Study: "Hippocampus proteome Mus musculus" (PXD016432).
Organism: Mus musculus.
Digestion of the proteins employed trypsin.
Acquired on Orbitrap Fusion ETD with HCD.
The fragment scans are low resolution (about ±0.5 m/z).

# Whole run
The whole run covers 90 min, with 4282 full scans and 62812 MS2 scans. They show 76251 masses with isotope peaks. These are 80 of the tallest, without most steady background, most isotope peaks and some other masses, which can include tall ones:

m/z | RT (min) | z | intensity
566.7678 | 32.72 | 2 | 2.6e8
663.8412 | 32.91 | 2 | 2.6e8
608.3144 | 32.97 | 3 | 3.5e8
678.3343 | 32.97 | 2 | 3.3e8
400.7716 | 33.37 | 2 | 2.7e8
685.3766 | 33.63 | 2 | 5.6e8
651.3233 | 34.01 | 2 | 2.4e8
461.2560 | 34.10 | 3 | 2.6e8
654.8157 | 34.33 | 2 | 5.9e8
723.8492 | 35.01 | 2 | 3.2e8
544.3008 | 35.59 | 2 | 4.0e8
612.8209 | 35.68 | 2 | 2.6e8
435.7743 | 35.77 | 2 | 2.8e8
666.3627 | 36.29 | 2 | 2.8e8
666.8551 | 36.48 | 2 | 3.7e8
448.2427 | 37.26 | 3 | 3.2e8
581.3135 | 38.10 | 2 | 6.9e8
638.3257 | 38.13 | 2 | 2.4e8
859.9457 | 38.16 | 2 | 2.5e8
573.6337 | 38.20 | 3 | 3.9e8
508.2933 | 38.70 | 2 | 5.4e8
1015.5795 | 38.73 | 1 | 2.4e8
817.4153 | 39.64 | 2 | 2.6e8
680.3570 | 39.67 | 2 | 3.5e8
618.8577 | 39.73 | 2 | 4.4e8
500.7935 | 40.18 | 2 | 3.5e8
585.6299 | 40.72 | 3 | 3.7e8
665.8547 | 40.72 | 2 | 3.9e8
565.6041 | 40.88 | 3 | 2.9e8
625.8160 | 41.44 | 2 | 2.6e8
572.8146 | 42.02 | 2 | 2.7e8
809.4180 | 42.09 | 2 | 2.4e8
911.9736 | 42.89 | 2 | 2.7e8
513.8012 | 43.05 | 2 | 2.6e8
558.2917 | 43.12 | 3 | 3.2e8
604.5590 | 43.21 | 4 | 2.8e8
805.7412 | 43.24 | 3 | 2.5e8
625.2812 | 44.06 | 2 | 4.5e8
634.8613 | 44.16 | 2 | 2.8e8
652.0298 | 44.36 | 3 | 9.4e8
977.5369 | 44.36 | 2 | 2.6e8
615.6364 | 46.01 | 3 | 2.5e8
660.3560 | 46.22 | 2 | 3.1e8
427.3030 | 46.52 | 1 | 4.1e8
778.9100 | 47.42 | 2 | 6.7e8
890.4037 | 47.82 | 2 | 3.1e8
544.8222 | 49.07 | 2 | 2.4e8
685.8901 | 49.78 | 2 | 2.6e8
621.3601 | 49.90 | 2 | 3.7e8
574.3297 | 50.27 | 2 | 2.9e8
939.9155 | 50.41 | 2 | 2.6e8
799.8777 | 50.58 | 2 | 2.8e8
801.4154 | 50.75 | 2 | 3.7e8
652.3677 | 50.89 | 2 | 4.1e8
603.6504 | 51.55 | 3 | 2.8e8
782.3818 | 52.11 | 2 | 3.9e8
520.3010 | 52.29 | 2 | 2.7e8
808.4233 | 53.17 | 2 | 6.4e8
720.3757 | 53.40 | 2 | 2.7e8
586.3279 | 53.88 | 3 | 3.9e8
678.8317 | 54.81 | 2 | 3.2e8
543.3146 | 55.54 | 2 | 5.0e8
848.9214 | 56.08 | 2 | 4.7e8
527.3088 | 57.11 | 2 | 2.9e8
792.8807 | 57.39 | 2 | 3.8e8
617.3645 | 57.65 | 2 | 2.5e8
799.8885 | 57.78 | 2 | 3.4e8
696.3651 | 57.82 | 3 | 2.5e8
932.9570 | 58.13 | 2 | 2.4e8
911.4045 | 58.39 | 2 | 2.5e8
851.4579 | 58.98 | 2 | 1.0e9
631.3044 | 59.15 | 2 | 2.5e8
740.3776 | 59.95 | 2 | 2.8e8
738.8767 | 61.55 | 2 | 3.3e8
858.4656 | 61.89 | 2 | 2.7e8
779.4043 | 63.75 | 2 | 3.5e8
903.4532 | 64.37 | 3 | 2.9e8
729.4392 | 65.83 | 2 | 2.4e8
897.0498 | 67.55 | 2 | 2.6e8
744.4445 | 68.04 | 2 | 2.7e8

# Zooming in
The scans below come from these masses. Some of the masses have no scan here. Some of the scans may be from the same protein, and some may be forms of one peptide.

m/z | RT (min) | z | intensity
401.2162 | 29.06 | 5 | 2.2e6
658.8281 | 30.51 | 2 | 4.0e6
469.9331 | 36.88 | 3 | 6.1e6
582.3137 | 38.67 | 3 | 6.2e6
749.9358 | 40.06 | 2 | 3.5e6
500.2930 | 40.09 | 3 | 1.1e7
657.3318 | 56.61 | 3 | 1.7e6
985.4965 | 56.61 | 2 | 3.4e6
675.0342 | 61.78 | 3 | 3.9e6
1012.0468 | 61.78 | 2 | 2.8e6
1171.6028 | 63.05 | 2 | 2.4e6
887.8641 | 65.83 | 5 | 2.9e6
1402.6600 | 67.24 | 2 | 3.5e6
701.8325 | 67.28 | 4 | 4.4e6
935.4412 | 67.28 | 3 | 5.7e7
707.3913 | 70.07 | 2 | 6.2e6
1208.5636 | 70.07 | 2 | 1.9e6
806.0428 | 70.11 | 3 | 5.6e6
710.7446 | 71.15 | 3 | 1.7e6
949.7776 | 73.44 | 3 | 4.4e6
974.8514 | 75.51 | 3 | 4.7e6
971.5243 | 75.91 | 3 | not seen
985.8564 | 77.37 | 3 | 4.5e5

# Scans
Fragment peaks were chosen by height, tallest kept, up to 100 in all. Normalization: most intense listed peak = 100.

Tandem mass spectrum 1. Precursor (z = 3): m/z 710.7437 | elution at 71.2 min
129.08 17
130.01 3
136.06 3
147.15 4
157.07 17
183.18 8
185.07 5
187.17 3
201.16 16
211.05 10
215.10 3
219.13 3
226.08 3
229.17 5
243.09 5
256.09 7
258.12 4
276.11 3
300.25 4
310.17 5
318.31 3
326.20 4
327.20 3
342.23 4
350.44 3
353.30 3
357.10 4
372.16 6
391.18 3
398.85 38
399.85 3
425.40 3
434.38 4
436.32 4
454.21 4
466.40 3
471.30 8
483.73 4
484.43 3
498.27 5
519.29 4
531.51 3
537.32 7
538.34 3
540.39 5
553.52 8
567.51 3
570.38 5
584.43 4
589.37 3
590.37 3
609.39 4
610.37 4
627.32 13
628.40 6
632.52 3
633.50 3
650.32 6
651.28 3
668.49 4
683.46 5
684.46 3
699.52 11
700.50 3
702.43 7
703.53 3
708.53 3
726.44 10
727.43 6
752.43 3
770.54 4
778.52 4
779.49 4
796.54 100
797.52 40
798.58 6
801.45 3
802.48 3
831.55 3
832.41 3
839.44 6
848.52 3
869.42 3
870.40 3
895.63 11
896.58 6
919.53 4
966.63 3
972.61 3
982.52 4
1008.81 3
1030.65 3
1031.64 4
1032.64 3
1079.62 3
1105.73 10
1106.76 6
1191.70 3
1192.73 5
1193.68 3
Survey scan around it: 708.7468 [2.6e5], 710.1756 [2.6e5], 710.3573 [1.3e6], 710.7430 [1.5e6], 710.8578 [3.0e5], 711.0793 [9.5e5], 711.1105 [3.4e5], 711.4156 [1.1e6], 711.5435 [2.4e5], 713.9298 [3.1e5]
Ion assignments: 129.08 a1 or y1-18 | 147.15 y1 | 157.07 b1 | 342.23 a3 | 398.85 y7^2+ | 498.27 b4 | 584.43 y5-18 | 627.32 b5 | 628.40 b5 isotope | 699.52 y6 | 700.50 y6 isotope | 726.44 b6 | 778.52 y7-18 | 796.54 y7 | 797.52 y7 isotope | 839.44 b7 | 895.63 y8 | 896.58 y8 isotope | 1105.73 y10 | 1106.76 y10 isotope
ID: [+43.0058]-LVNQEVLADPLVPPQLTIK (probable, 90%)

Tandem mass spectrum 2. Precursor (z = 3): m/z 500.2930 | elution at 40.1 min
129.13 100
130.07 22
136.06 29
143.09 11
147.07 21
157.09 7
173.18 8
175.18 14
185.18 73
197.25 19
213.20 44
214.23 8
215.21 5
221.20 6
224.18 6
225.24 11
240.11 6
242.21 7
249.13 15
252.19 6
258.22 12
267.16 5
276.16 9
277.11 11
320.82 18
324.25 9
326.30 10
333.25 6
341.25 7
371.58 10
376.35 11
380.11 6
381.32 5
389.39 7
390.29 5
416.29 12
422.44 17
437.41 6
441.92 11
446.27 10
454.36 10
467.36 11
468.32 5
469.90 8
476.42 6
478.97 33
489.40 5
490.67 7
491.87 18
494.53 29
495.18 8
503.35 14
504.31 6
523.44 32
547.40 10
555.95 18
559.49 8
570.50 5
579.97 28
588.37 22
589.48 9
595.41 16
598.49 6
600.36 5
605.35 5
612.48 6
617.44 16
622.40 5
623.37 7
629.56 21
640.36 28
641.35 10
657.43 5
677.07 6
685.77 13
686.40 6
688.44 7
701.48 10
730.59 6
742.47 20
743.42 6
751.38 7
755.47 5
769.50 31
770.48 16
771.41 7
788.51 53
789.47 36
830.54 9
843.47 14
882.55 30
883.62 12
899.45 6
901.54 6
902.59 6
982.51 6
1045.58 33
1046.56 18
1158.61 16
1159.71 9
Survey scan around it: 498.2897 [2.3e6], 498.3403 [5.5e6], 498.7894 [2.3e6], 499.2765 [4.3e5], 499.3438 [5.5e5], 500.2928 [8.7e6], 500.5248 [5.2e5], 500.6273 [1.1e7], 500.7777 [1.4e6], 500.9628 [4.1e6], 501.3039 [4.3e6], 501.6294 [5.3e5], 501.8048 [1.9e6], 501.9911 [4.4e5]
Ion assignments: 129.13 y1-18 | 136.06 immonium Y | 147.07 y1 | 224.18 b2-18 | 225.24 b2-17 | 242.21 b2 | 252.19 y4^2+ | 258.22 y2-18 | 276.16 y2 | 320.82 y5^2+ | 324.25 b3-17 | 341.25 b3 | 376.35 y6-18^2+ | 389.39 y3 | 437.41 b4-17 | 441.92 y7^2+ | 454.36 b4 | 494.53 parent-18^3+ | 503.35 y4 | 504.31 y4 isotope | 523.44 y8^2+ | 555.95 b9^2+ | 579.97 y9^2+ | 612.48 b10^2+ | 617.44 b5 | 622.40 y5-18 | 623.37 y5-17 | 629.56 y10^2+ | 640.36 y5 | 641.35 y5 isotope | 730.59 b6 | 751.38 y6-18 | 769.50 y6 | 770.48 y6 isotope | 882.55 y7 | 883.62 y7 isotope | 1045.58 y8 | 1046.56 y8 isotope | 1158.61 y9 | 1159.71 y9 isotope
ID: KLVLYLEHNLEK (secure, 99%)

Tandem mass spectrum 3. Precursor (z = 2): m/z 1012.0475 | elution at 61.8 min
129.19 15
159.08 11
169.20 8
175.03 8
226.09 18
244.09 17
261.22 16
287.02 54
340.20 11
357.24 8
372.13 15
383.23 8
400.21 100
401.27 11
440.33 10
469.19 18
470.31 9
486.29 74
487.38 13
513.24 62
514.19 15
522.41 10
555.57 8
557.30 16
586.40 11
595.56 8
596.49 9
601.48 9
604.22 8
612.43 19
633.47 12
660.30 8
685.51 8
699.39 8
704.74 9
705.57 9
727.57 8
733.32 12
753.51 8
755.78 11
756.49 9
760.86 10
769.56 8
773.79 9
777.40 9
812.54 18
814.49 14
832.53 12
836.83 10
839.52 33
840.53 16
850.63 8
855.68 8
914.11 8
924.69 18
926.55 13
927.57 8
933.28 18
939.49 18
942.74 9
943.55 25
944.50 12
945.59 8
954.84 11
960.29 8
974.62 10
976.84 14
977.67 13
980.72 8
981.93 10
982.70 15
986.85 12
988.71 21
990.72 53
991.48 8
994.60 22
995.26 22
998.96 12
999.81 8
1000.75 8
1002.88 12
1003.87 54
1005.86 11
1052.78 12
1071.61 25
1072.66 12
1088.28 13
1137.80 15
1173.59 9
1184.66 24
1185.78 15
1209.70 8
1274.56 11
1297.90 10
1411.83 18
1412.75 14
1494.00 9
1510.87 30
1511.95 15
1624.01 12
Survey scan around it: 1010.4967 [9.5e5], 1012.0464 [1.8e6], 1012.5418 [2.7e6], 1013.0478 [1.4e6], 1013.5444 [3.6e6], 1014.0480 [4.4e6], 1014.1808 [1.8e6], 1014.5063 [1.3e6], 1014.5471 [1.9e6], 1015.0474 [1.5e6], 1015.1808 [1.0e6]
Ion assignments: 129.19 y1-18 | 159.08 b1 | 261.22 y2 | 287.02 b2 | 383.23 b3-17 | 400.21 b3 | 401.27 b3 isotope | 486.29 y4 | 487.38 y4 isotope | 513.24 b4 | 514.19 b4 isotope | 557.30 y5 | 612.43 b5 | 685.51 y6 | 812.54 y14^2+ | 814.49 y7 | 839.52 b7 | 840.53 b7 isotope | 933.28 y16^2+ | 943.55 y8 | 944.50 y8 isotope | 1071.61 y9 | 1072.66 y9 isotope | 1184.66 y10 | 1185.78 y10 isotope | 1209.70 b10 | 1297.90 y11 | 1411.83 y12 | 1412.75 y12 isotope | 1510.87 y13 | 1511.95 y13 isotope | 1624.01 y14
ID: [+43.0058]-DQLIVNLLKEEQAPQNK (probable, 90%)

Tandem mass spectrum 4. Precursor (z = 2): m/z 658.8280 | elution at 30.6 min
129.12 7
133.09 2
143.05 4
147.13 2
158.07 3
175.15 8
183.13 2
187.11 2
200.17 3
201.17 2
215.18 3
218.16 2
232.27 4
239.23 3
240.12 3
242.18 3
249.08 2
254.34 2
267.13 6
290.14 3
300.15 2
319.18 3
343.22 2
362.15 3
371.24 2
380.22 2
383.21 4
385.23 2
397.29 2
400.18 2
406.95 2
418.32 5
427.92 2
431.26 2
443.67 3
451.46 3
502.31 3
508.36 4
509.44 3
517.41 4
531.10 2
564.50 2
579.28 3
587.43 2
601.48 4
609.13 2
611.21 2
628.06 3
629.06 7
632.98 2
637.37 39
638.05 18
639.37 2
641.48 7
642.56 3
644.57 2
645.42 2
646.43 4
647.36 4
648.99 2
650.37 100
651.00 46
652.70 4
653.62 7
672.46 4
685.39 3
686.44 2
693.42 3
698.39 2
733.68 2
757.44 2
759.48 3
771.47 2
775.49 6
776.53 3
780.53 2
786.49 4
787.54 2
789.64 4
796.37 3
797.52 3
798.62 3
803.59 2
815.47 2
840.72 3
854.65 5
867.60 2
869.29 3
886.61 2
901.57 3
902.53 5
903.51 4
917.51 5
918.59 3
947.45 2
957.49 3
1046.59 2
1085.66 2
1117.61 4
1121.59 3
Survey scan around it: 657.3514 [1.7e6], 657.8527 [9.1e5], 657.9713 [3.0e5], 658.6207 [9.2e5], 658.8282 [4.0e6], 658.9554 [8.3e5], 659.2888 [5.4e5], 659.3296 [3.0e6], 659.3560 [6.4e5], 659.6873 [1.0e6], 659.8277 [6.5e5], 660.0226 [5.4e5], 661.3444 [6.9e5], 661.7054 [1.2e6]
Ion assignments: 175.15 y1 | 200.17 b1 | 215.18 y2-17 | 232.27 y2 | 383.21 b3-17 | 400.18 b3 | 502.31 y5 | 672.46 y7 | 685.39 b6-17 | 786.49 y8 | 787.54 y8 isotope | 815.47 b7 | 886.61 b8 | 917.51 y9 | 918.59 y9 isotope | 957.49 b9 | 1085.66 b10 | 1117.61 y11
ID: [+43.0058]-RAEMNGLAAQGR (favoured, 80%); else something unlisted (outside chance, 20%)

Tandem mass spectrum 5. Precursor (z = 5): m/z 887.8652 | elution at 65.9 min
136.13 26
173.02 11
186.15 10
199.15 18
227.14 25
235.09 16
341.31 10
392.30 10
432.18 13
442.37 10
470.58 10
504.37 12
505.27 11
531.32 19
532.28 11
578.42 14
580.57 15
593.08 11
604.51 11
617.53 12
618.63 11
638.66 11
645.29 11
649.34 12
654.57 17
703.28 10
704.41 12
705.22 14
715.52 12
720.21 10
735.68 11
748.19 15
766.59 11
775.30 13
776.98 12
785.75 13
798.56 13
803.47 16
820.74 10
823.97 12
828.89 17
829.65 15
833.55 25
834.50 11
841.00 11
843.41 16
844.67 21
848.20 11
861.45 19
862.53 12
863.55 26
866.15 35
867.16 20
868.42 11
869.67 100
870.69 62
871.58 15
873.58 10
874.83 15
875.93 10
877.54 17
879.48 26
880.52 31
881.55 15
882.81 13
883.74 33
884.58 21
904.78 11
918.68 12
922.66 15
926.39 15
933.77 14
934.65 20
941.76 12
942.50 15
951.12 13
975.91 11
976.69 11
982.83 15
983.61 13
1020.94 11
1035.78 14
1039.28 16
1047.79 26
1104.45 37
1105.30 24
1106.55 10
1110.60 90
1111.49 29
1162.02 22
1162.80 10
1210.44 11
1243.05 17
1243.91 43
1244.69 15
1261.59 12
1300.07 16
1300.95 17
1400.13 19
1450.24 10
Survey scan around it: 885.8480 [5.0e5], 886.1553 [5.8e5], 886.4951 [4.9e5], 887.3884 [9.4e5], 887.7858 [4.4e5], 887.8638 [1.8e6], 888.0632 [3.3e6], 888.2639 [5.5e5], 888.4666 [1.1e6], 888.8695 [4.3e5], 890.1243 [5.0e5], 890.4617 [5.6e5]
Ion assignments: 136.13 immonium Y | 235.09 a2 | 604.51 y5 | 649.34 b6-18 | 766.59 b7 | 803.47 y7 | 869.67 y16^2+ | 880.52 b8 | 881.55 b8 isotope | 1104.45 y20^2+ | 1110.60 y30^3+ | 1243.05 y22^2+ | 1300.07 y23^2+ | 1400.13 y25^2+
ID: VYGSFLVNPEPGYNVSLLYDLENLPASKDSIVHQAGMLKR selected as M+1 (uncertain, 50%); else VYGSFLVNPEPGYNVSLLYDLEN[+0.9840]LPASKDSIVHQAGMLKR (uncertain, 40%)

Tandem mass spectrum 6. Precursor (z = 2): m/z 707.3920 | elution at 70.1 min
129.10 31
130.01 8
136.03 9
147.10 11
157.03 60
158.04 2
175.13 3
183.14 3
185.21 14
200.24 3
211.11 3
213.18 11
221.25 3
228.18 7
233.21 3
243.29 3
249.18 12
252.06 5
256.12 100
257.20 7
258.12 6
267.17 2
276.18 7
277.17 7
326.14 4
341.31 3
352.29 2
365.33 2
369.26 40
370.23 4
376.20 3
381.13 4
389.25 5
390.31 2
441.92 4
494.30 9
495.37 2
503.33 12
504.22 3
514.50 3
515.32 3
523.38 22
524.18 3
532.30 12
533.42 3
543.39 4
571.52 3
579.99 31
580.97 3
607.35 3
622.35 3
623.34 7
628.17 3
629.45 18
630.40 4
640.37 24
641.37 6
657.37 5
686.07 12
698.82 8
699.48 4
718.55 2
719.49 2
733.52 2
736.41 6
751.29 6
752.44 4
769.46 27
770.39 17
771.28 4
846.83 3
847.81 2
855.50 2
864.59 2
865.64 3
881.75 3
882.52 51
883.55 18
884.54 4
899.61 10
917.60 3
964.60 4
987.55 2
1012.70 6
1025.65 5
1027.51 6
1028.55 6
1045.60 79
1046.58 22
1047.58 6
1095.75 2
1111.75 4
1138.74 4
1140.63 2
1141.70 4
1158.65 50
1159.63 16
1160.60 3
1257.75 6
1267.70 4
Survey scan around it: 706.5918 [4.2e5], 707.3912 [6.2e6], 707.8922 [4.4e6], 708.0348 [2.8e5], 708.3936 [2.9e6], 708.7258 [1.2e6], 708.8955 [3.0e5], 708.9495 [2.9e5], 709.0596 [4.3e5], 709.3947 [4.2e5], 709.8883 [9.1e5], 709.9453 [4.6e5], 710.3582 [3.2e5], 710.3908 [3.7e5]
Compared with scan 2, the neutral mass is about 85.09 Da lighter. Shared peaks include scan 2's y5, y6, y7, y8, y8^2+, y9, y9^2+ and y10^2+. Shifted by that mass: scan 2's b2 to 157.03 (b1 here), b3 to 256.12 (b2 here), b4 to 369.26 (b3 here), b5 to 532.30 (b4 here).
Ion assignments: 129.10 a1 | 136.03 immonium Y | 147.10 y1 | 157.03 b1 | 228.18 a2 | 256.12 b2 | 276.18 y2 | 341.31 a3 | 369.26 b3 | 370.23 b3 isotope | 389.25 y3 | 503.33 y4 | 504.22 y4 isotope | 523.38 y8^2+ | 532.30 b4 | 533.42 b4 isotope | 579.99 y9^2+ | 622.35 y5-18 | 623.34 y5-17 | 629.45 y10^2+ | 640.37 y5 | 641.37 y5 isotope | 769.46 y6 | 770.39 y6 isotope | 882.52 y7 | 883.55 y7 isotope | 1025.65 b8 | 1027.51 y8-18 | 1028.55 y8-17 | 1045.60 y8 | 1046.58 y8 isotope | 1138.74 b9 | 1140.63 y9-18 | 1141.70 y9-17 | 1158.65 y9 | 1159.63 y9 isotope | 1257.75 y10 | 1267.70 b10
ID: [+43.0058]-LVLYLEHNLEK (probable, 85%); else something unlisted (outside chance, 15%)

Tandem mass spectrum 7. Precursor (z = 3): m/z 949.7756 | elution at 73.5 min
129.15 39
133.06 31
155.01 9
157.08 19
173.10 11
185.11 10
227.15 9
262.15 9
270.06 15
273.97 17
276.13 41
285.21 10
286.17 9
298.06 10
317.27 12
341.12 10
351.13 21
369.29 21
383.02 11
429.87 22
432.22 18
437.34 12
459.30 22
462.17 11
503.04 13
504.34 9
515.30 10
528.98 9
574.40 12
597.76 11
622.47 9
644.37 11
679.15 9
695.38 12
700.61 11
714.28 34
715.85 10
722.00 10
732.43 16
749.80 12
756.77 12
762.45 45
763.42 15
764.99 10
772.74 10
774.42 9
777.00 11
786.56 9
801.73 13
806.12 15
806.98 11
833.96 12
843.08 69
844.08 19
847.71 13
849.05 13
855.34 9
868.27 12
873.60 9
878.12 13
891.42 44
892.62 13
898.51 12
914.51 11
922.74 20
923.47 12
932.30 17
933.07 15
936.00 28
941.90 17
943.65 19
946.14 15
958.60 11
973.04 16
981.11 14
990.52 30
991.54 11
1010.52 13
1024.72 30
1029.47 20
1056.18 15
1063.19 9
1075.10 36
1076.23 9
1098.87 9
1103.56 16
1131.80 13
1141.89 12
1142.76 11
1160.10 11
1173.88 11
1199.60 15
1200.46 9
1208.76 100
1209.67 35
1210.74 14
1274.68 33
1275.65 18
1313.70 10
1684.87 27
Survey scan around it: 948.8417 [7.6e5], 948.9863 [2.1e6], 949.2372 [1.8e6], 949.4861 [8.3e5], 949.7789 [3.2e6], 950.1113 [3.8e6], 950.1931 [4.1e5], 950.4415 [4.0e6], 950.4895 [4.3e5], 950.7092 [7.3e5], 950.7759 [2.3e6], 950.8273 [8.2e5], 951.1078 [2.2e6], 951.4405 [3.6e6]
Ion assignments: 129.15 a1 | 157.08 b1 or y1-18 | 317.27 b2 | 432.22 b3 | 459.30 y3 | 574.40 y4 | 695.38 b12^2+ | 762.45 y6 | 763.42 y6 isotope | 843.08 y15^2+ | 891.42 y7 | 981.11 y17^2+ | 990.52 y8 | 991.54 y8 isotope | 1024.72 y18^2+ | 1063.19 b20-18^2+ | 1075.10 y19^2+ | 1103.56 y9 | 1131.80 y20^2+ | 1160.10 y21^2+ | 1199.60 y10-18 or y22-18^2+ | 1208.76 y22^2+ | 1274.68 y11 | 1275.65 y11 isotope | 1684.87 y15
ID: [+43.0058]-IC[+57.0215]DPGLTSFEPEALGNLVEGMDFHR (probable, 85%); else something unlisted (outside chance, 15%)

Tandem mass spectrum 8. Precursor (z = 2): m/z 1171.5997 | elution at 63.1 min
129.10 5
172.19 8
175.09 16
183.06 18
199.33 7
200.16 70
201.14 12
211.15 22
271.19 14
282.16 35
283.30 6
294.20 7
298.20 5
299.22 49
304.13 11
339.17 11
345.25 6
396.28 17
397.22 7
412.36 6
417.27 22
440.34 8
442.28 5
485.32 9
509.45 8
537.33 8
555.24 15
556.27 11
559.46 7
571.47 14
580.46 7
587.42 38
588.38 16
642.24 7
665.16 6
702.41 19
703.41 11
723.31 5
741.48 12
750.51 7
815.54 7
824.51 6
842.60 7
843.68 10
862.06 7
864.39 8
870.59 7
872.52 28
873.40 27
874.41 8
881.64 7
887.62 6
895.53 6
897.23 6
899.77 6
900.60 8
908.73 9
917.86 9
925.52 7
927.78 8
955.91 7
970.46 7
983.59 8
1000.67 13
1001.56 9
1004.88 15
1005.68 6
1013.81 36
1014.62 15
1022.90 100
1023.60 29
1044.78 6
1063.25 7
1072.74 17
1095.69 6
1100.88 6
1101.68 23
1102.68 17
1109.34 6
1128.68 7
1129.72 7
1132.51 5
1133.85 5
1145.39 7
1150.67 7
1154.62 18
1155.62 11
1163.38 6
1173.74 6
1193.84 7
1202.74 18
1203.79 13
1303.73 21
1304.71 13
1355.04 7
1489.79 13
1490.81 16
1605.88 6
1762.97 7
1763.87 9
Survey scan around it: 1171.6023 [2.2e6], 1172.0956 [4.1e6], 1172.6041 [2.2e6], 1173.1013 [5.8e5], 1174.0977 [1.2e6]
Ion assignments: 172.19 a2 | 175.09 y1 | 200.16 b2 | 271.19 a3 | 299.22 b3 | 304.13 y2 | 396.28 b4 | 417.27 y3 | 509.45 b5 | 580.46 b6 | 587.42 y5 | 588.38 y5 isotope | 702.41 y6 | 703.41 y6 isotope | 815.54 y7 | 872.52 y8 | 908.73 y18-18^2+ | 983.59 y9-17 | 1000.67 y9 | 1001.56 y9 isotope | 1013.81 y20-18^2+ | 1022.90 y20^2+ | 1101.68 y10 | 1102.68 y10 isotope | 1202.74 y11 | 1203.79 y11 isotope | 1303.73 y12 | 1304.71 y12 isotope | 1489.79 y14 | 1762.97 y17 | 1763.87 y17 isotope
ID: [+43.0058]-GVVPLAGTDGETTTQGLDGLLER (probable, 90%)

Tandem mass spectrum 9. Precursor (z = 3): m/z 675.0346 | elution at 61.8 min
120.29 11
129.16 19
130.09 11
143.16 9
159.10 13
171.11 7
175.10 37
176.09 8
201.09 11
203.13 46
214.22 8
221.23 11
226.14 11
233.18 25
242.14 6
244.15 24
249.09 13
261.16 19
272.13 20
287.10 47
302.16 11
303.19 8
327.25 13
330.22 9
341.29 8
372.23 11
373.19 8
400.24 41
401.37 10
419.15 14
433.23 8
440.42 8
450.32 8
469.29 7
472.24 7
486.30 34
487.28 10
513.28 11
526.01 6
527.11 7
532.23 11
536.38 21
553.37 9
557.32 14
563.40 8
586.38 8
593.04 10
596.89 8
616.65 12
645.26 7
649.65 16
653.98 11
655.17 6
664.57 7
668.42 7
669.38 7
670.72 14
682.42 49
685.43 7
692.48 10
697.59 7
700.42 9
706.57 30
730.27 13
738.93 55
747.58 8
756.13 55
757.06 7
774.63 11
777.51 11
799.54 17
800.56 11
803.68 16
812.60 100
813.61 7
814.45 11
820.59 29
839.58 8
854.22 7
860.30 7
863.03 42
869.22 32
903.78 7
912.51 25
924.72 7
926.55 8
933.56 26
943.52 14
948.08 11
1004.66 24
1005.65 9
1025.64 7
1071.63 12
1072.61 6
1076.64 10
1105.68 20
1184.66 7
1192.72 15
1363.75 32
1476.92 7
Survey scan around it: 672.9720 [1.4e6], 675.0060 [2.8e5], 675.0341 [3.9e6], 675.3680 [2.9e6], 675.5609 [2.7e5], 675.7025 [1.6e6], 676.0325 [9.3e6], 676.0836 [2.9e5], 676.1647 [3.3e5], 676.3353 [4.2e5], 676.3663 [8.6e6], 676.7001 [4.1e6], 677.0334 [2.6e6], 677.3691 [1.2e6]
Same neutral mass as scan 3, in a different charge state and at about the same time. Recurring here: scan 3's y4, y5, y6, y7, y8, y9, y10 and y14^2+.
Ion assignments: 129.16 y1-18 | 159.10 b1 | 261.16 y2 | 287.10 b2 | 372.23 a3 or y3-17 | 400.24 b3 | 401.37 b3 isotope | 469.29 y4-17 | 472.24 y8^2+ | 486.30 y4 | 487.28 y4 isotope | 513.28 b4 | 536.38 y9^2+ | 557.32 y5 | 593.04 y10^2+ | 649.65 y11^2+ | 668.42 y6-17 | 685.43 y6 | 697.59 y12-18^2+ | 706.57 y12^2+ | 756.13 y13^2+ | 803.68 y14-18^2+ | 812.60 y14^2+ | 814.45 y7 | 839.58 b7 | 869.22 y15^2+ | 943.52 y8 | 1071.63 y9 | 1072.61 y9 isotope | 1184.66 y10
ID: [+43.0058]-DQLIVNLLKEEQAPQNK (probable, 90%)

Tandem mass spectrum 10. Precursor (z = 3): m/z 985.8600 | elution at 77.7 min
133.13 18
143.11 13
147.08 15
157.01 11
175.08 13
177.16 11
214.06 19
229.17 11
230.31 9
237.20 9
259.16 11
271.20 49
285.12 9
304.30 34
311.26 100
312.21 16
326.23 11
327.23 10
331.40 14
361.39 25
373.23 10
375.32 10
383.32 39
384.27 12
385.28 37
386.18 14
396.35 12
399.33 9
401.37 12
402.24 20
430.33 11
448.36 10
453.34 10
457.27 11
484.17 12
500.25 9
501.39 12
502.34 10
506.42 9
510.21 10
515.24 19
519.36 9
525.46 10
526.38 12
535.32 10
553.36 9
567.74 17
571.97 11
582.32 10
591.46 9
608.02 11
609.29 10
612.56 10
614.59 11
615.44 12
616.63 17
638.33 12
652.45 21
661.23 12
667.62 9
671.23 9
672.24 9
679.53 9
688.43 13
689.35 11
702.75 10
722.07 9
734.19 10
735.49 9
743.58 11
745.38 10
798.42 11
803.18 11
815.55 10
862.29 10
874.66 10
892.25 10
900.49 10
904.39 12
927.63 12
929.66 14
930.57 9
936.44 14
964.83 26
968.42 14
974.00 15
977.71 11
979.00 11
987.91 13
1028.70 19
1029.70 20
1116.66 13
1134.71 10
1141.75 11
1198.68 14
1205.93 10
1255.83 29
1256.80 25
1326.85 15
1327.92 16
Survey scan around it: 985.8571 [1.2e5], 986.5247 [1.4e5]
Ion assignments: 143.11 b1 | 147.08 y1 | 214.06 b2 | 271.20 b3 | 331.40 y3 | 402.24 b4 | 430.33 y4 | 515.24 b5 | 525.46 y5-18 | 614.59 y6 | 743.58 y7 | 815.55 b16^2+ | 904.39 b8 | 929.66 y9 | 930.57 y9 isotope | 964.83 b20^2+ | 1028.70 y10 | 1141.75 y11 | 1198.68 y12 | 1255.83 y13 | 1256.80 y13 isotope | 1326.85 y14 | 1327.92 y14 isotope
ID: [+43.0058]-VAGMLQNFEGNAVAAIAGGLVDAEALVALK (probable, 90%)

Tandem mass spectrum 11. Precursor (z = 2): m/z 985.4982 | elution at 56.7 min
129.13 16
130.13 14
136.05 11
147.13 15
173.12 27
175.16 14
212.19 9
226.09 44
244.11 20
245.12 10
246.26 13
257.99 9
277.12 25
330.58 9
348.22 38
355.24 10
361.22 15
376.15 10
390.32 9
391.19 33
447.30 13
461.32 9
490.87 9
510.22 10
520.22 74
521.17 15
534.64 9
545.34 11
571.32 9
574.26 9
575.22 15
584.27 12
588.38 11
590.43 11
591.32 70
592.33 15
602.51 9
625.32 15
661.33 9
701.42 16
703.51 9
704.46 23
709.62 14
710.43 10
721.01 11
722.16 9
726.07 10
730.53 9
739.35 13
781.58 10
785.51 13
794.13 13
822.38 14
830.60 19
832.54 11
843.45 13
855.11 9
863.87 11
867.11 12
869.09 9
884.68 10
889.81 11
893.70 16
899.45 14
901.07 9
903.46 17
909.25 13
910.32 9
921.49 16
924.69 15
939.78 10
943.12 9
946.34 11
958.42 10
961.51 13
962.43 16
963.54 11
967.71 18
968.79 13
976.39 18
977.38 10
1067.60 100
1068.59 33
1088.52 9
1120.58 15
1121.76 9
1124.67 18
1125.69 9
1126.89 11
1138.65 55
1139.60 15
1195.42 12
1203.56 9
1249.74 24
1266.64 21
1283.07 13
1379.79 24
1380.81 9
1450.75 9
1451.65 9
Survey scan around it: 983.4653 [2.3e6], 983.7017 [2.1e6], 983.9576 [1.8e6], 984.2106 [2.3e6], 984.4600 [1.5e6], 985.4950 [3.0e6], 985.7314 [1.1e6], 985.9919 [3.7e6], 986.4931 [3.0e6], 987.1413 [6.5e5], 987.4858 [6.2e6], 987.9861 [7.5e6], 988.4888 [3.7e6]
Ion assignments: 129.13 y1-18 | 147.13 y1 | 226.09 b2-18 | 244.11 b2 | 246.26 y2 | 391.19 b3 | 520.22 b4 | 521.17 b4 isotope | 591.32 b5 | 592.33 b5 isotope | 602.51 y5 | 704.46 b6 | 726.07 y13^2+ | 739.35 y6 | 832.54 b7 | 899.45 y7 | 903.46 b8 | 1067.60 y9 | 1068.59 y9 isotope | 1120.58 y10-18 | 1121.76 y10-18 isotope | 1138.65 y10 | 1139.60 y10 isotope | 1266.64 y11 | 1379.79 y12 | 1380.81 y12 isotope | 1450.75 y13 | 1451.65 y13 isotope
ID: [+43.0058]-TVFEALQAPAC[+57.0215]HENLVK (probable, 90%)

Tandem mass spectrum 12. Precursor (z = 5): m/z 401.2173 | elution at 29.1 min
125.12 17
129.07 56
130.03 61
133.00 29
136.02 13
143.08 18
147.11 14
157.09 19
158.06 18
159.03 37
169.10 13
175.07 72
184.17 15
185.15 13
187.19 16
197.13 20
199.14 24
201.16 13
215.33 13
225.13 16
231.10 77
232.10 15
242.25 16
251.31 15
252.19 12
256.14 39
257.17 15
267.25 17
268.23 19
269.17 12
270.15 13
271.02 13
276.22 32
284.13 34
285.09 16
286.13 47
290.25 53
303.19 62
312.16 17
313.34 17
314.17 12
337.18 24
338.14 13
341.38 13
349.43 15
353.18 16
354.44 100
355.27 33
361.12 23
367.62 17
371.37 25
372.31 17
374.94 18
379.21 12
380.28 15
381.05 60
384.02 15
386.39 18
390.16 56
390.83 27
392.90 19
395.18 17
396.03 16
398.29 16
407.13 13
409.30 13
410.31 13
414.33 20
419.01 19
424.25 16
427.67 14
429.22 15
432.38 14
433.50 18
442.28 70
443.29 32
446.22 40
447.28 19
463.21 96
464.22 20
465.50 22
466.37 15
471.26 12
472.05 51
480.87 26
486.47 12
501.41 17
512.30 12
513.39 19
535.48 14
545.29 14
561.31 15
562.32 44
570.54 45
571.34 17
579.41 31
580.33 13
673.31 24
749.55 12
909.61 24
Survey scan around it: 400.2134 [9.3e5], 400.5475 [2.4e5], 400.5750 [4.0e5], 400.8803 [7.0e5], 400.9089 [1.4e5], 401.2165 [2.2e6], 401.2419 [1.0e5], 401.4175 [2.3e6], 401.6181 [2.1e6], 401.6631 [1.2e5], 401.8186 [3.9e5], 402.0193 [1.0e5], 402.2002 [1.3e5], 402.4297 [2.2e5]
Ion assignments: 129.07 a1 | 157.09 y1-18 | 159.03 immonium W | 175.07 y1 | 242.25 a2 | 270.15 b2 | 290.25 b5^2+ | 303.19 y2 | 390.16 b7^2+ | 424.25 b4-18 | 442.28 b4 | 463.21 y3 | 464.22 y3 isotope | 561.31 b5-18 | 562.32 y4 | 579.41 b10^2+ or b5
ID: RITAHEALKHPWVC[+57.0215]QR (secure, 99%)

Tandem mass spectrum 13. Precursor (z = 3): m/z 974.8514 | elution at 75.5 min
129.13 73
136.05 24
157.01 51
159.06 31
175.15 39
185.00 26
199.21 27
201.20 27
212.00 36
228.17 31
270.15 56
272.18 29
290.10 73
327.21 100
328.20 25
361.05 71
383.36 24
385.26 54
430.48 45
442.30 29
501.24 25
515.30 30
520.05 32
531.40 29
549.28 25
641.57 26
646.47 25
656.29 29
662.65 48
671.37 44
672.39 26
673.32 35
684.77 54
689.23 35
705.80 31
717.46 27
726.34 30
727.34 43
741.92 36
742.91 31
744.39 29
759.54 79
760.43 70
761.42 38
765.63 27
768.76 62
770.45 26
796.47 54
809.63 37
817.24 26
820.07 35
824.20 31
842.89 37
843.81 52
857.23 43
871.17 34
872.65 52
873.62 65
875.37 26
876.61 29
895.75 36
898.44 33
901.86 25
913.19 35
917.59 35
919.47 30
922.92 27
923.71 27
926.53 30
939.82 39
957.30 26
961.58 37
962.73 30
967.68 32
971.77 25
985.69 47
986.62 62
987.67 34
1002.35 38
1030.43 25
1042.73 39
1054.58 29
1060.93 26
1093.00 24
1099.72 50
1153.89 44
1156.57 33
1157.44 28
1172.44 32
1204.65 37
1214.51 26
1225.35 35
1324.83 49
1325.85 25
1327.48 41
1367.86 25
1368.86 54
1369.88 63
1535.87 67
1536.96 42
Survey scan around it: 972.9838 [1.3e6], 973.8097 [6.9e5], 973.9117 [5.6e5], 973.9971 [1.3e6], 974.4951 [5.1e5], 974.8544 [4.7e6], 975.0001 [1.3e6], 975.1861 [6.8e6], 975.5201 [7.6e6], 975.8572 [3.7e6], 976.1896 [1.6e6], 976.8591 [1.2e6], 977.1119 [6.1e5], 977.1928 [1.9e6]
Ion assignments: 129.13 a1 or y1-18 | 157.01 b1 | 270.15 b2 | 327.21 b3 | 385.26 y3 | 531.40 b5 | 671.37 b7-18 | 768.76 y15^2+ | 796.47 y8 | 922.92 y27^3+ | 1042.73 y10 | 1060.93 y20^2+ | 1093.00 b21^2+ | 1156.57 y11 or b23^2+ | 1225.35 y24^2+ | 1324.83 y13 | 1325.85 y13 isotope | 1327.48 y26^2+ | 1535.87 y15 | 1536.96 y15 isotope
ID: [+43.0058]-IIGFGSALLEEVDPNPANFVGAGIIHTK (probable, 85%); else something unlisted (outside chance, 15%)

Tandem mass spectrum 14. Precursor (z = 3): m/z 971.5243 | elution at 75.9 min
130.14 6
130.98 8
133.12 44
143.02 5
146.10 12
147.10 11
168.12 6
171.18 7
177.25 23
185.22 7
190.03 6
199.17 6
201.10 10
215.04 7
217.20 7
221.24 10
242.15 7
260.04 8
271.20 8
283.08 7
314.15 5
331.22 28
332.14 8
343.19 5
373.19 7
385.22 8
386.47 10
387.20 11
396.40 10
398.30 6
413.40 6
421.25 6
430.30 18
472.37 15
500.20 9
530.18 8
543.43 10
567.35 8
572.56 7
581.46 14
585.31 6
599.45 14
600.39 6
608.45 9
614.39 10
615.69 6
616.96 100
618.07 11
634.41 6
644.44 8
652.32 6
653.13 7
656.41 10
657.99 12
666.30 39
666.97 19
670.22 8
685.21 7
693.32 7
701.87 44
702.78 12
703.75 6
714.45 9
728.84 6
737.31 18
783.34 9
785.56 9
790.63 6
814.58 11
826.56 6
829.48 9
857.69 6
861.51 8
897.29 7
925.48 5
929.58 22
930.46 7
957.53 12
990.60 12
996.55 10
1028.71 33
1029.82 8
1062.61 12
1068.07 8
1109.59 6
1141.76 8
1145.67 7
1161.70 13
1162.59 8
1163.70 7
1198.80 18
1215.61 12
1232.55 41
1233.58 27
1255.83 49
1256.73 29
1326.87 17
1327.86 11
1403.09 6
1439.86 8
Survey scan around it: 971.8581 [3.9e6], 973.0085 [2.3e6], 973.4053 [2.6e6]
Against scan 10, this peptide measures about 43.01 Da lighter. Shared peaks include that scan's y4, y6, y9, y10, y11, y12, y13 and y14. Shifted by that mass: scan 10's b2 to 171.18, b5 to 472.37, b8 to 861.51.
Ion assignments: 130.14 y1-17 | 130.98 y2^2+ | 171.18 b2 | 331.22 y3 or a4 | 413.40 y4-17 | 430.30 y4 | 472.37 b5 | 543.43 y5 | 581.46 b11^2+ | 614.39 y6 | 616.96 b12^2+ | 701.87 b14^2+ | 714.45 b7 | 737.31 b15^2+ | 814.58 y8 | 829.48 b17^2+ | 861.51 b8 | 929.58 y9 | 930.46 y9 isotope | 990.60 b9 | 1028.71 y10 | 1029.82 y10 isotope | 1141.76 y11 | 1161.70 b11 | 1162.59 b11 isotope | 1198.80 y12 | 1215.61 b12-17 | 1232.55 b12 | 1233.58 b12 isotope | 1255.83 y13 | 1256.73 y13 isotope | 1326.87 y14 | 1327.86 y14 isotope | 1439.86 y15
ID: VAGMLQNFEGNAVAAIAGGLVDAEALVALK (secure, 99%)

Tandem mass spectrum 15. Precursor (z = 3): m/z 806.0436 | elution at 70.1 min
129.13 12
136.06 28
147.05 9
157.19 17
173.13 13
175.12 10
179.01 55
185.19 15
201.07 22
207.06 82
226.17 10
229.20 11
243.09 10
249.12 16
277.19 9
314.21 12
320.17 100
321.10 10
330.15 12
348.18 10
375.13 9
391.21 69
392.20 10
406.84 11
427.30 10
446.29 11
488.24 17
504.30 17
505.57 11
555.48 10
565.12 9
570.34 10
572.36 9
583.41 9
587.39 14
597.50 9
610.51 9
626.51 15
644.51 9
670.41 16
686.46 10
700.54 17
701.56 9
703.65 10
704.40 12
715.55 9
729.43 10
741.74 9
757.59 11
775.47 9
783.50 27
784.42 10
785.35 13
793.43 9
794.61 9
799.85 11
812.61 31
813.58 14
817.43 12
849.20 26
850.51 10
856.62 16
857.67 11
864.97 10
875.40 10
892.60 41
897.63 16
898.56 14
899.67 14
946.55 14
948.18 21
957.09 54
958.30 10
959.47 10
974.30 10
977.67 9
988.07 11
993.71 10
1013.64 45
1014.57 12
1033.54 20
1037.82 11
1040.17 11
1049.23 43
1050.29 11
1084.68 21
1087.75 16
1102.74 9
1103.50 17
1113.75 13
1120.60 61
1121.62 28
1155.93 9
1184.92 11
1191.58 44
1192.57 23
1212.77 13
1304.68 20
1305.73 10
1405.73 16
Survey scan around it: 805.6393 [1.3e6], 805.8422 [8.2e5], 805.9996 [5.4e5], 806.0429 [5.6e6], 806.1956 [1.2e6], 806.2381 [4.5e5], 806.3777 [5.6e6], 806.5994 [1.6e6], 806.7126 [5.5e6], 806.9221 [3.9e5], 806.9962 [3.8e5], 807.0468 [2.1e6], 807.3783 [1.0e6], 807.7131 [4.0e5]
Ion assignments: 129.13 y1-18 | 136.06 immonium Y | 147.05 y1 | 179.01 a1 | 207.06 b1 | 229.20 y2-17 | 320.17 b2 | 391.21 b3 | 392.20 b3 isotope | 446.29 y4 | 504.30 b4 | 583.41 y5 | 670.41 y6 | 703.65 y13^2+ | 783.50 y14^2+ | 817.43 y7 | 892.60 y16^2+ | 946.55 y8 | 957.09 y17^2+ | 1013.64 y18^2+ | 1033.54 y9 | 1049.23 y19^2+ | 1120.60 y10 | 1121.62 y10 isotope | 1191.58 y11 | 1192.57 y11 isotope | 1304.68 y12 | 1305.73 y12 isotope | 1405.73 y13
ID: [+43.0058]-YLALESMC[+57.0215]TLASSEFSHEAVK (probable, 85%); else something unlisted (outside chance, 15%)

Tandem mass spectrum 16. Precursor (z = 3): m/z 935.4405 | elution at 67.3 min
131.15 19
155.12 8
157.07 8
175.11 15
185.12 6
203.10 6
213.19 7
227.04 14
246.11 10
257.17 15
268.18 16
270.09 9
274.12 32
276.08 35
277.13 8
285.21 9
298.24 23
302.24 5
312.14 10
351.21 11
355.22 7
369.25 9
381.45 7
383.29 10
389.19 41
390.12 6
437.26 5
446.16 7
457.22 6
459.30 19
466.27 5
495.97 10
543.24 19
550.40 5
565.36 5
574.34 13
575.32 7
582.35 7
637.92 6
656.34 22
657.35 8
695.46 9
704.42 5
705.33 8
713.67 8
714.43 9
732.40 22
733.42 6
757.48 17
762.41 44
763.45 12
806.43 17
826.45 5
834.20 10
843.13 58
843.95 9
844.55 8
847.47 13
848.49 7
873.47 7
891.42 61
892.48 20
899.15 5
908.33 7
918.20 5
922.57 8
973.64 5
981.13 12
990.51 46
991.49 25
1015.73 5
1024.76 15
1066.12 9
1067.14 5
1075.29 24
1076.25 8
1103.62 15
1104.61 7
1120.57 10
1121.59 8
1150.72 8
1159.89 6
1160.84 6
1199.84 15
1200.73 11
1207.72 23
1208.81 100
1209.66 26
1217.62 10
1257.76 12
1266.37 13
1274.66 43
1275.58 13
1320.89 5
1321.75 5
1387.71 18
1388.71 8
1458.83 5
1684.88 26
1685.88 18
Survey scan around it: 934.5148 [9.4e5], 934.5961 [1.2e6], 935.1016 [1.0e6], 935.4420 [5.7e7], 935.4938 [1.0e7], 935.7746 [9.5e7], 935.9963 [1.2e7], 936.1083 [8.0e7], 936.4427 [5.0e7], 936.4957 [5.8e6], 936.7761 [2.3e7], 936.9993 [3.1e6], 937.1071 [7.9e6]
Relative to scan 7, this peptide measures about 43.01 Da lighter. Recurring here: scan 7's y9, y11, y15, y15^2+, y17^2+, y18^2+, y19^2+ and y22^2+. Shifted by that mass: scan 7's b2 to 274.12, b3 to 389.19.
Ion assignments: 157.07 y1-18 or y2^2+ | 175.11 y1 | 246.11 a2 | 274.12 b2 | 312.14 y2 | 389.19 b3 | 390.12 b3 isotope | 446.16 y7^2+ | 459.30 y3 | 495.97 y8^2+ | 543.24 b5 | 574.34 y4 | 637.92 y11^2+ | 656.34 b6 | 657.35 b6 isotope | 705.33 y5 | 757.48 b7 | 762.41 y6 | 763.45 y6 isotope | 806.43 y22^3+ | 826.45 b8-18 | 834.20 y15-18^2+ | 843.13 y15^2+ | 873.47 y7-18 | 891.42 y7 | 892.48 y7 isotope | 981.13 y17^2+ | 990.51 y8 | 1024.76 y18^2+ | 1066.12 y19-18^2+ | 1075.29 y19^2+ | 1103.62 y9 | 1104.61 y9 isotope | 1120.57 b10 | 1121.59 b10 isotope | 1199.84 y22-18^2+ | 1208.81 y22^2+ | 1217.62 y10 or b11 | 1266.37 y23^2+ | 1274.66 y11 | 1275.58 y11 isotope | 1387.71 y12 | 1388.71 y12 isotope | 1458.83 y13 | 1684.88 y15 | 1685.88 y15 isotope
ID: IC[+57.0215]DPGLTSFEPEALGNLVEGMDFHR (secure, 99%)

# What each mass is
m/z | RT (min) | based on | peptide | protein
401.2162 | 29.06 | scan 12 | RITAHEALKHPWVC[+57.0215]QR | Camk2b
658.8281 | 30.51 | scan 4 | [+43.0058]-RAEMNGLAAQGR (uncertain) | Aldoc, if the peptide is right
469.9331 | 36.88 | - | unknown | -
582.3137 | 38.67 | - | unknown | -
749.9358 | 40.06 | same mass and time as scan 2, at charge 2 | KLVLYLEHNLEK | Psap
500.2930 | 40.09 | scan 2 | KLVLYLEHNLEK | Psap
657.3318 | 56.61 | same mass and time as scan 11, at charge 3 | [+43.0058]-TVFEALQAPAC[+57.0215]HENLVK | Ap2a2
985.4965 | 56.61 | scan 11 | [+43.0058]-TVFEALQAPAC[+57.0215]HENLVK | Ap2a2
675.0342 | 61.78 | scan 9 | [+43.0058]-DQLIVNLLKEEQAPQNK | Ldha
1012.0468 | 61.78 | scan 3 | [+43.0058]-DQLIVNLLKEEQAPQNK | Ldha
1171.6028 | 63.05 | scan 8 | [+43.0058]-GVVPLAGTDGETTTQGLDGLLER | Aldoc
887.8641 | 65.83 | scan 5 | VYGSFLVNPEPGYNVSLLYDLENLPASKDSIVHQAGMLKR selected as M+1 (uncertain) | Arpc2
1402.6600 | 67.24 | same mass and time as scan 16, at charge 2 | IC[+57.0215]DPGLTSFEPEALGNLVEGMDFHR | Camk2b
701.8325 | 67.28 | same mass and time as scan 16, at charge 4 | IC[+57.0215]DPGLTSFEPEALGNLVEGMDFHR | Camk2b
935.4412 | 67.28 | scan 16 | IC[+57.0215]DPGLTSFEPEALGNLVEGMDFHR | Camk2b
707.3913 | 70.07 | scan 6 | [+43.0058]-LVLYLEHNLEK | Psap
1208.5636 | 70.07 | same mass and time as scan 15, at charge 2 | [+43.0058]-YLALESMC[+57.0215]TLASSEFSHEAVK | Ap2a2 (or a close relative)
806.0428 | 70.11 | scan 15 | [+43.0058]-YLALESMC[+57.0215]TLASSEFSHEAVK | Ap2a2 (or a close relative)
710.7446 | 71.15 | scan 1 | [+43.0058]-LVNQEVLADPLVPPQLTIK | Ndufs1
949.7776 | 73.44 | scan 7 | [+43.0058]-IC[+57.0215]DPGLTSFEPEALGNLVEGMDFHR | Camk2b
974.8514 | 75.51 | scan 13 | [+43.0058]-IIGFGSALLEEVDPNPANFVGAGIIHTK | Ap2a2
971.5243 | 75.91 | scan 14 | VAGMLQNFEGNAVAAIAGGLVDAEALVALK | Ndufs1
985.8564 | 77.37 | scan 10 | [+43.0058]-VAGMLQNFEGNAVAAIAGGLVDAEALVALK | Ndufs1

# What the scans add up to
- Scans 1, 10 and 14: 2 peptides of NADH-ubiquinone oxidoreductase 75 kDa subunit, mitochondrial (Ndufs1, Q91VD9). These scans cover residues 326-355 and 674-692 of its 727 residues.
- Scans 2 and 6: 2 peptides of Prosaposin (Psap, Q61207). These scans cover residues 447-458 of its 557 residues.
- Scans 7, 12 and 16: 2 peptides of Calcium/calmodulin-dependent protein kinase type II subunit beta (Camk2b, P28652). These scans cover residues 260-275 and 436-460 of its 542 residues.
- Scans 11, 13 and 15: 3 peptides of AP-2 complex subunit alpha-2 (Ap2a2, P17427). These scans cover residues 346-366, 481-497 and 869-896 of its 938 residues. 1 of the peptides could also come from a close relative.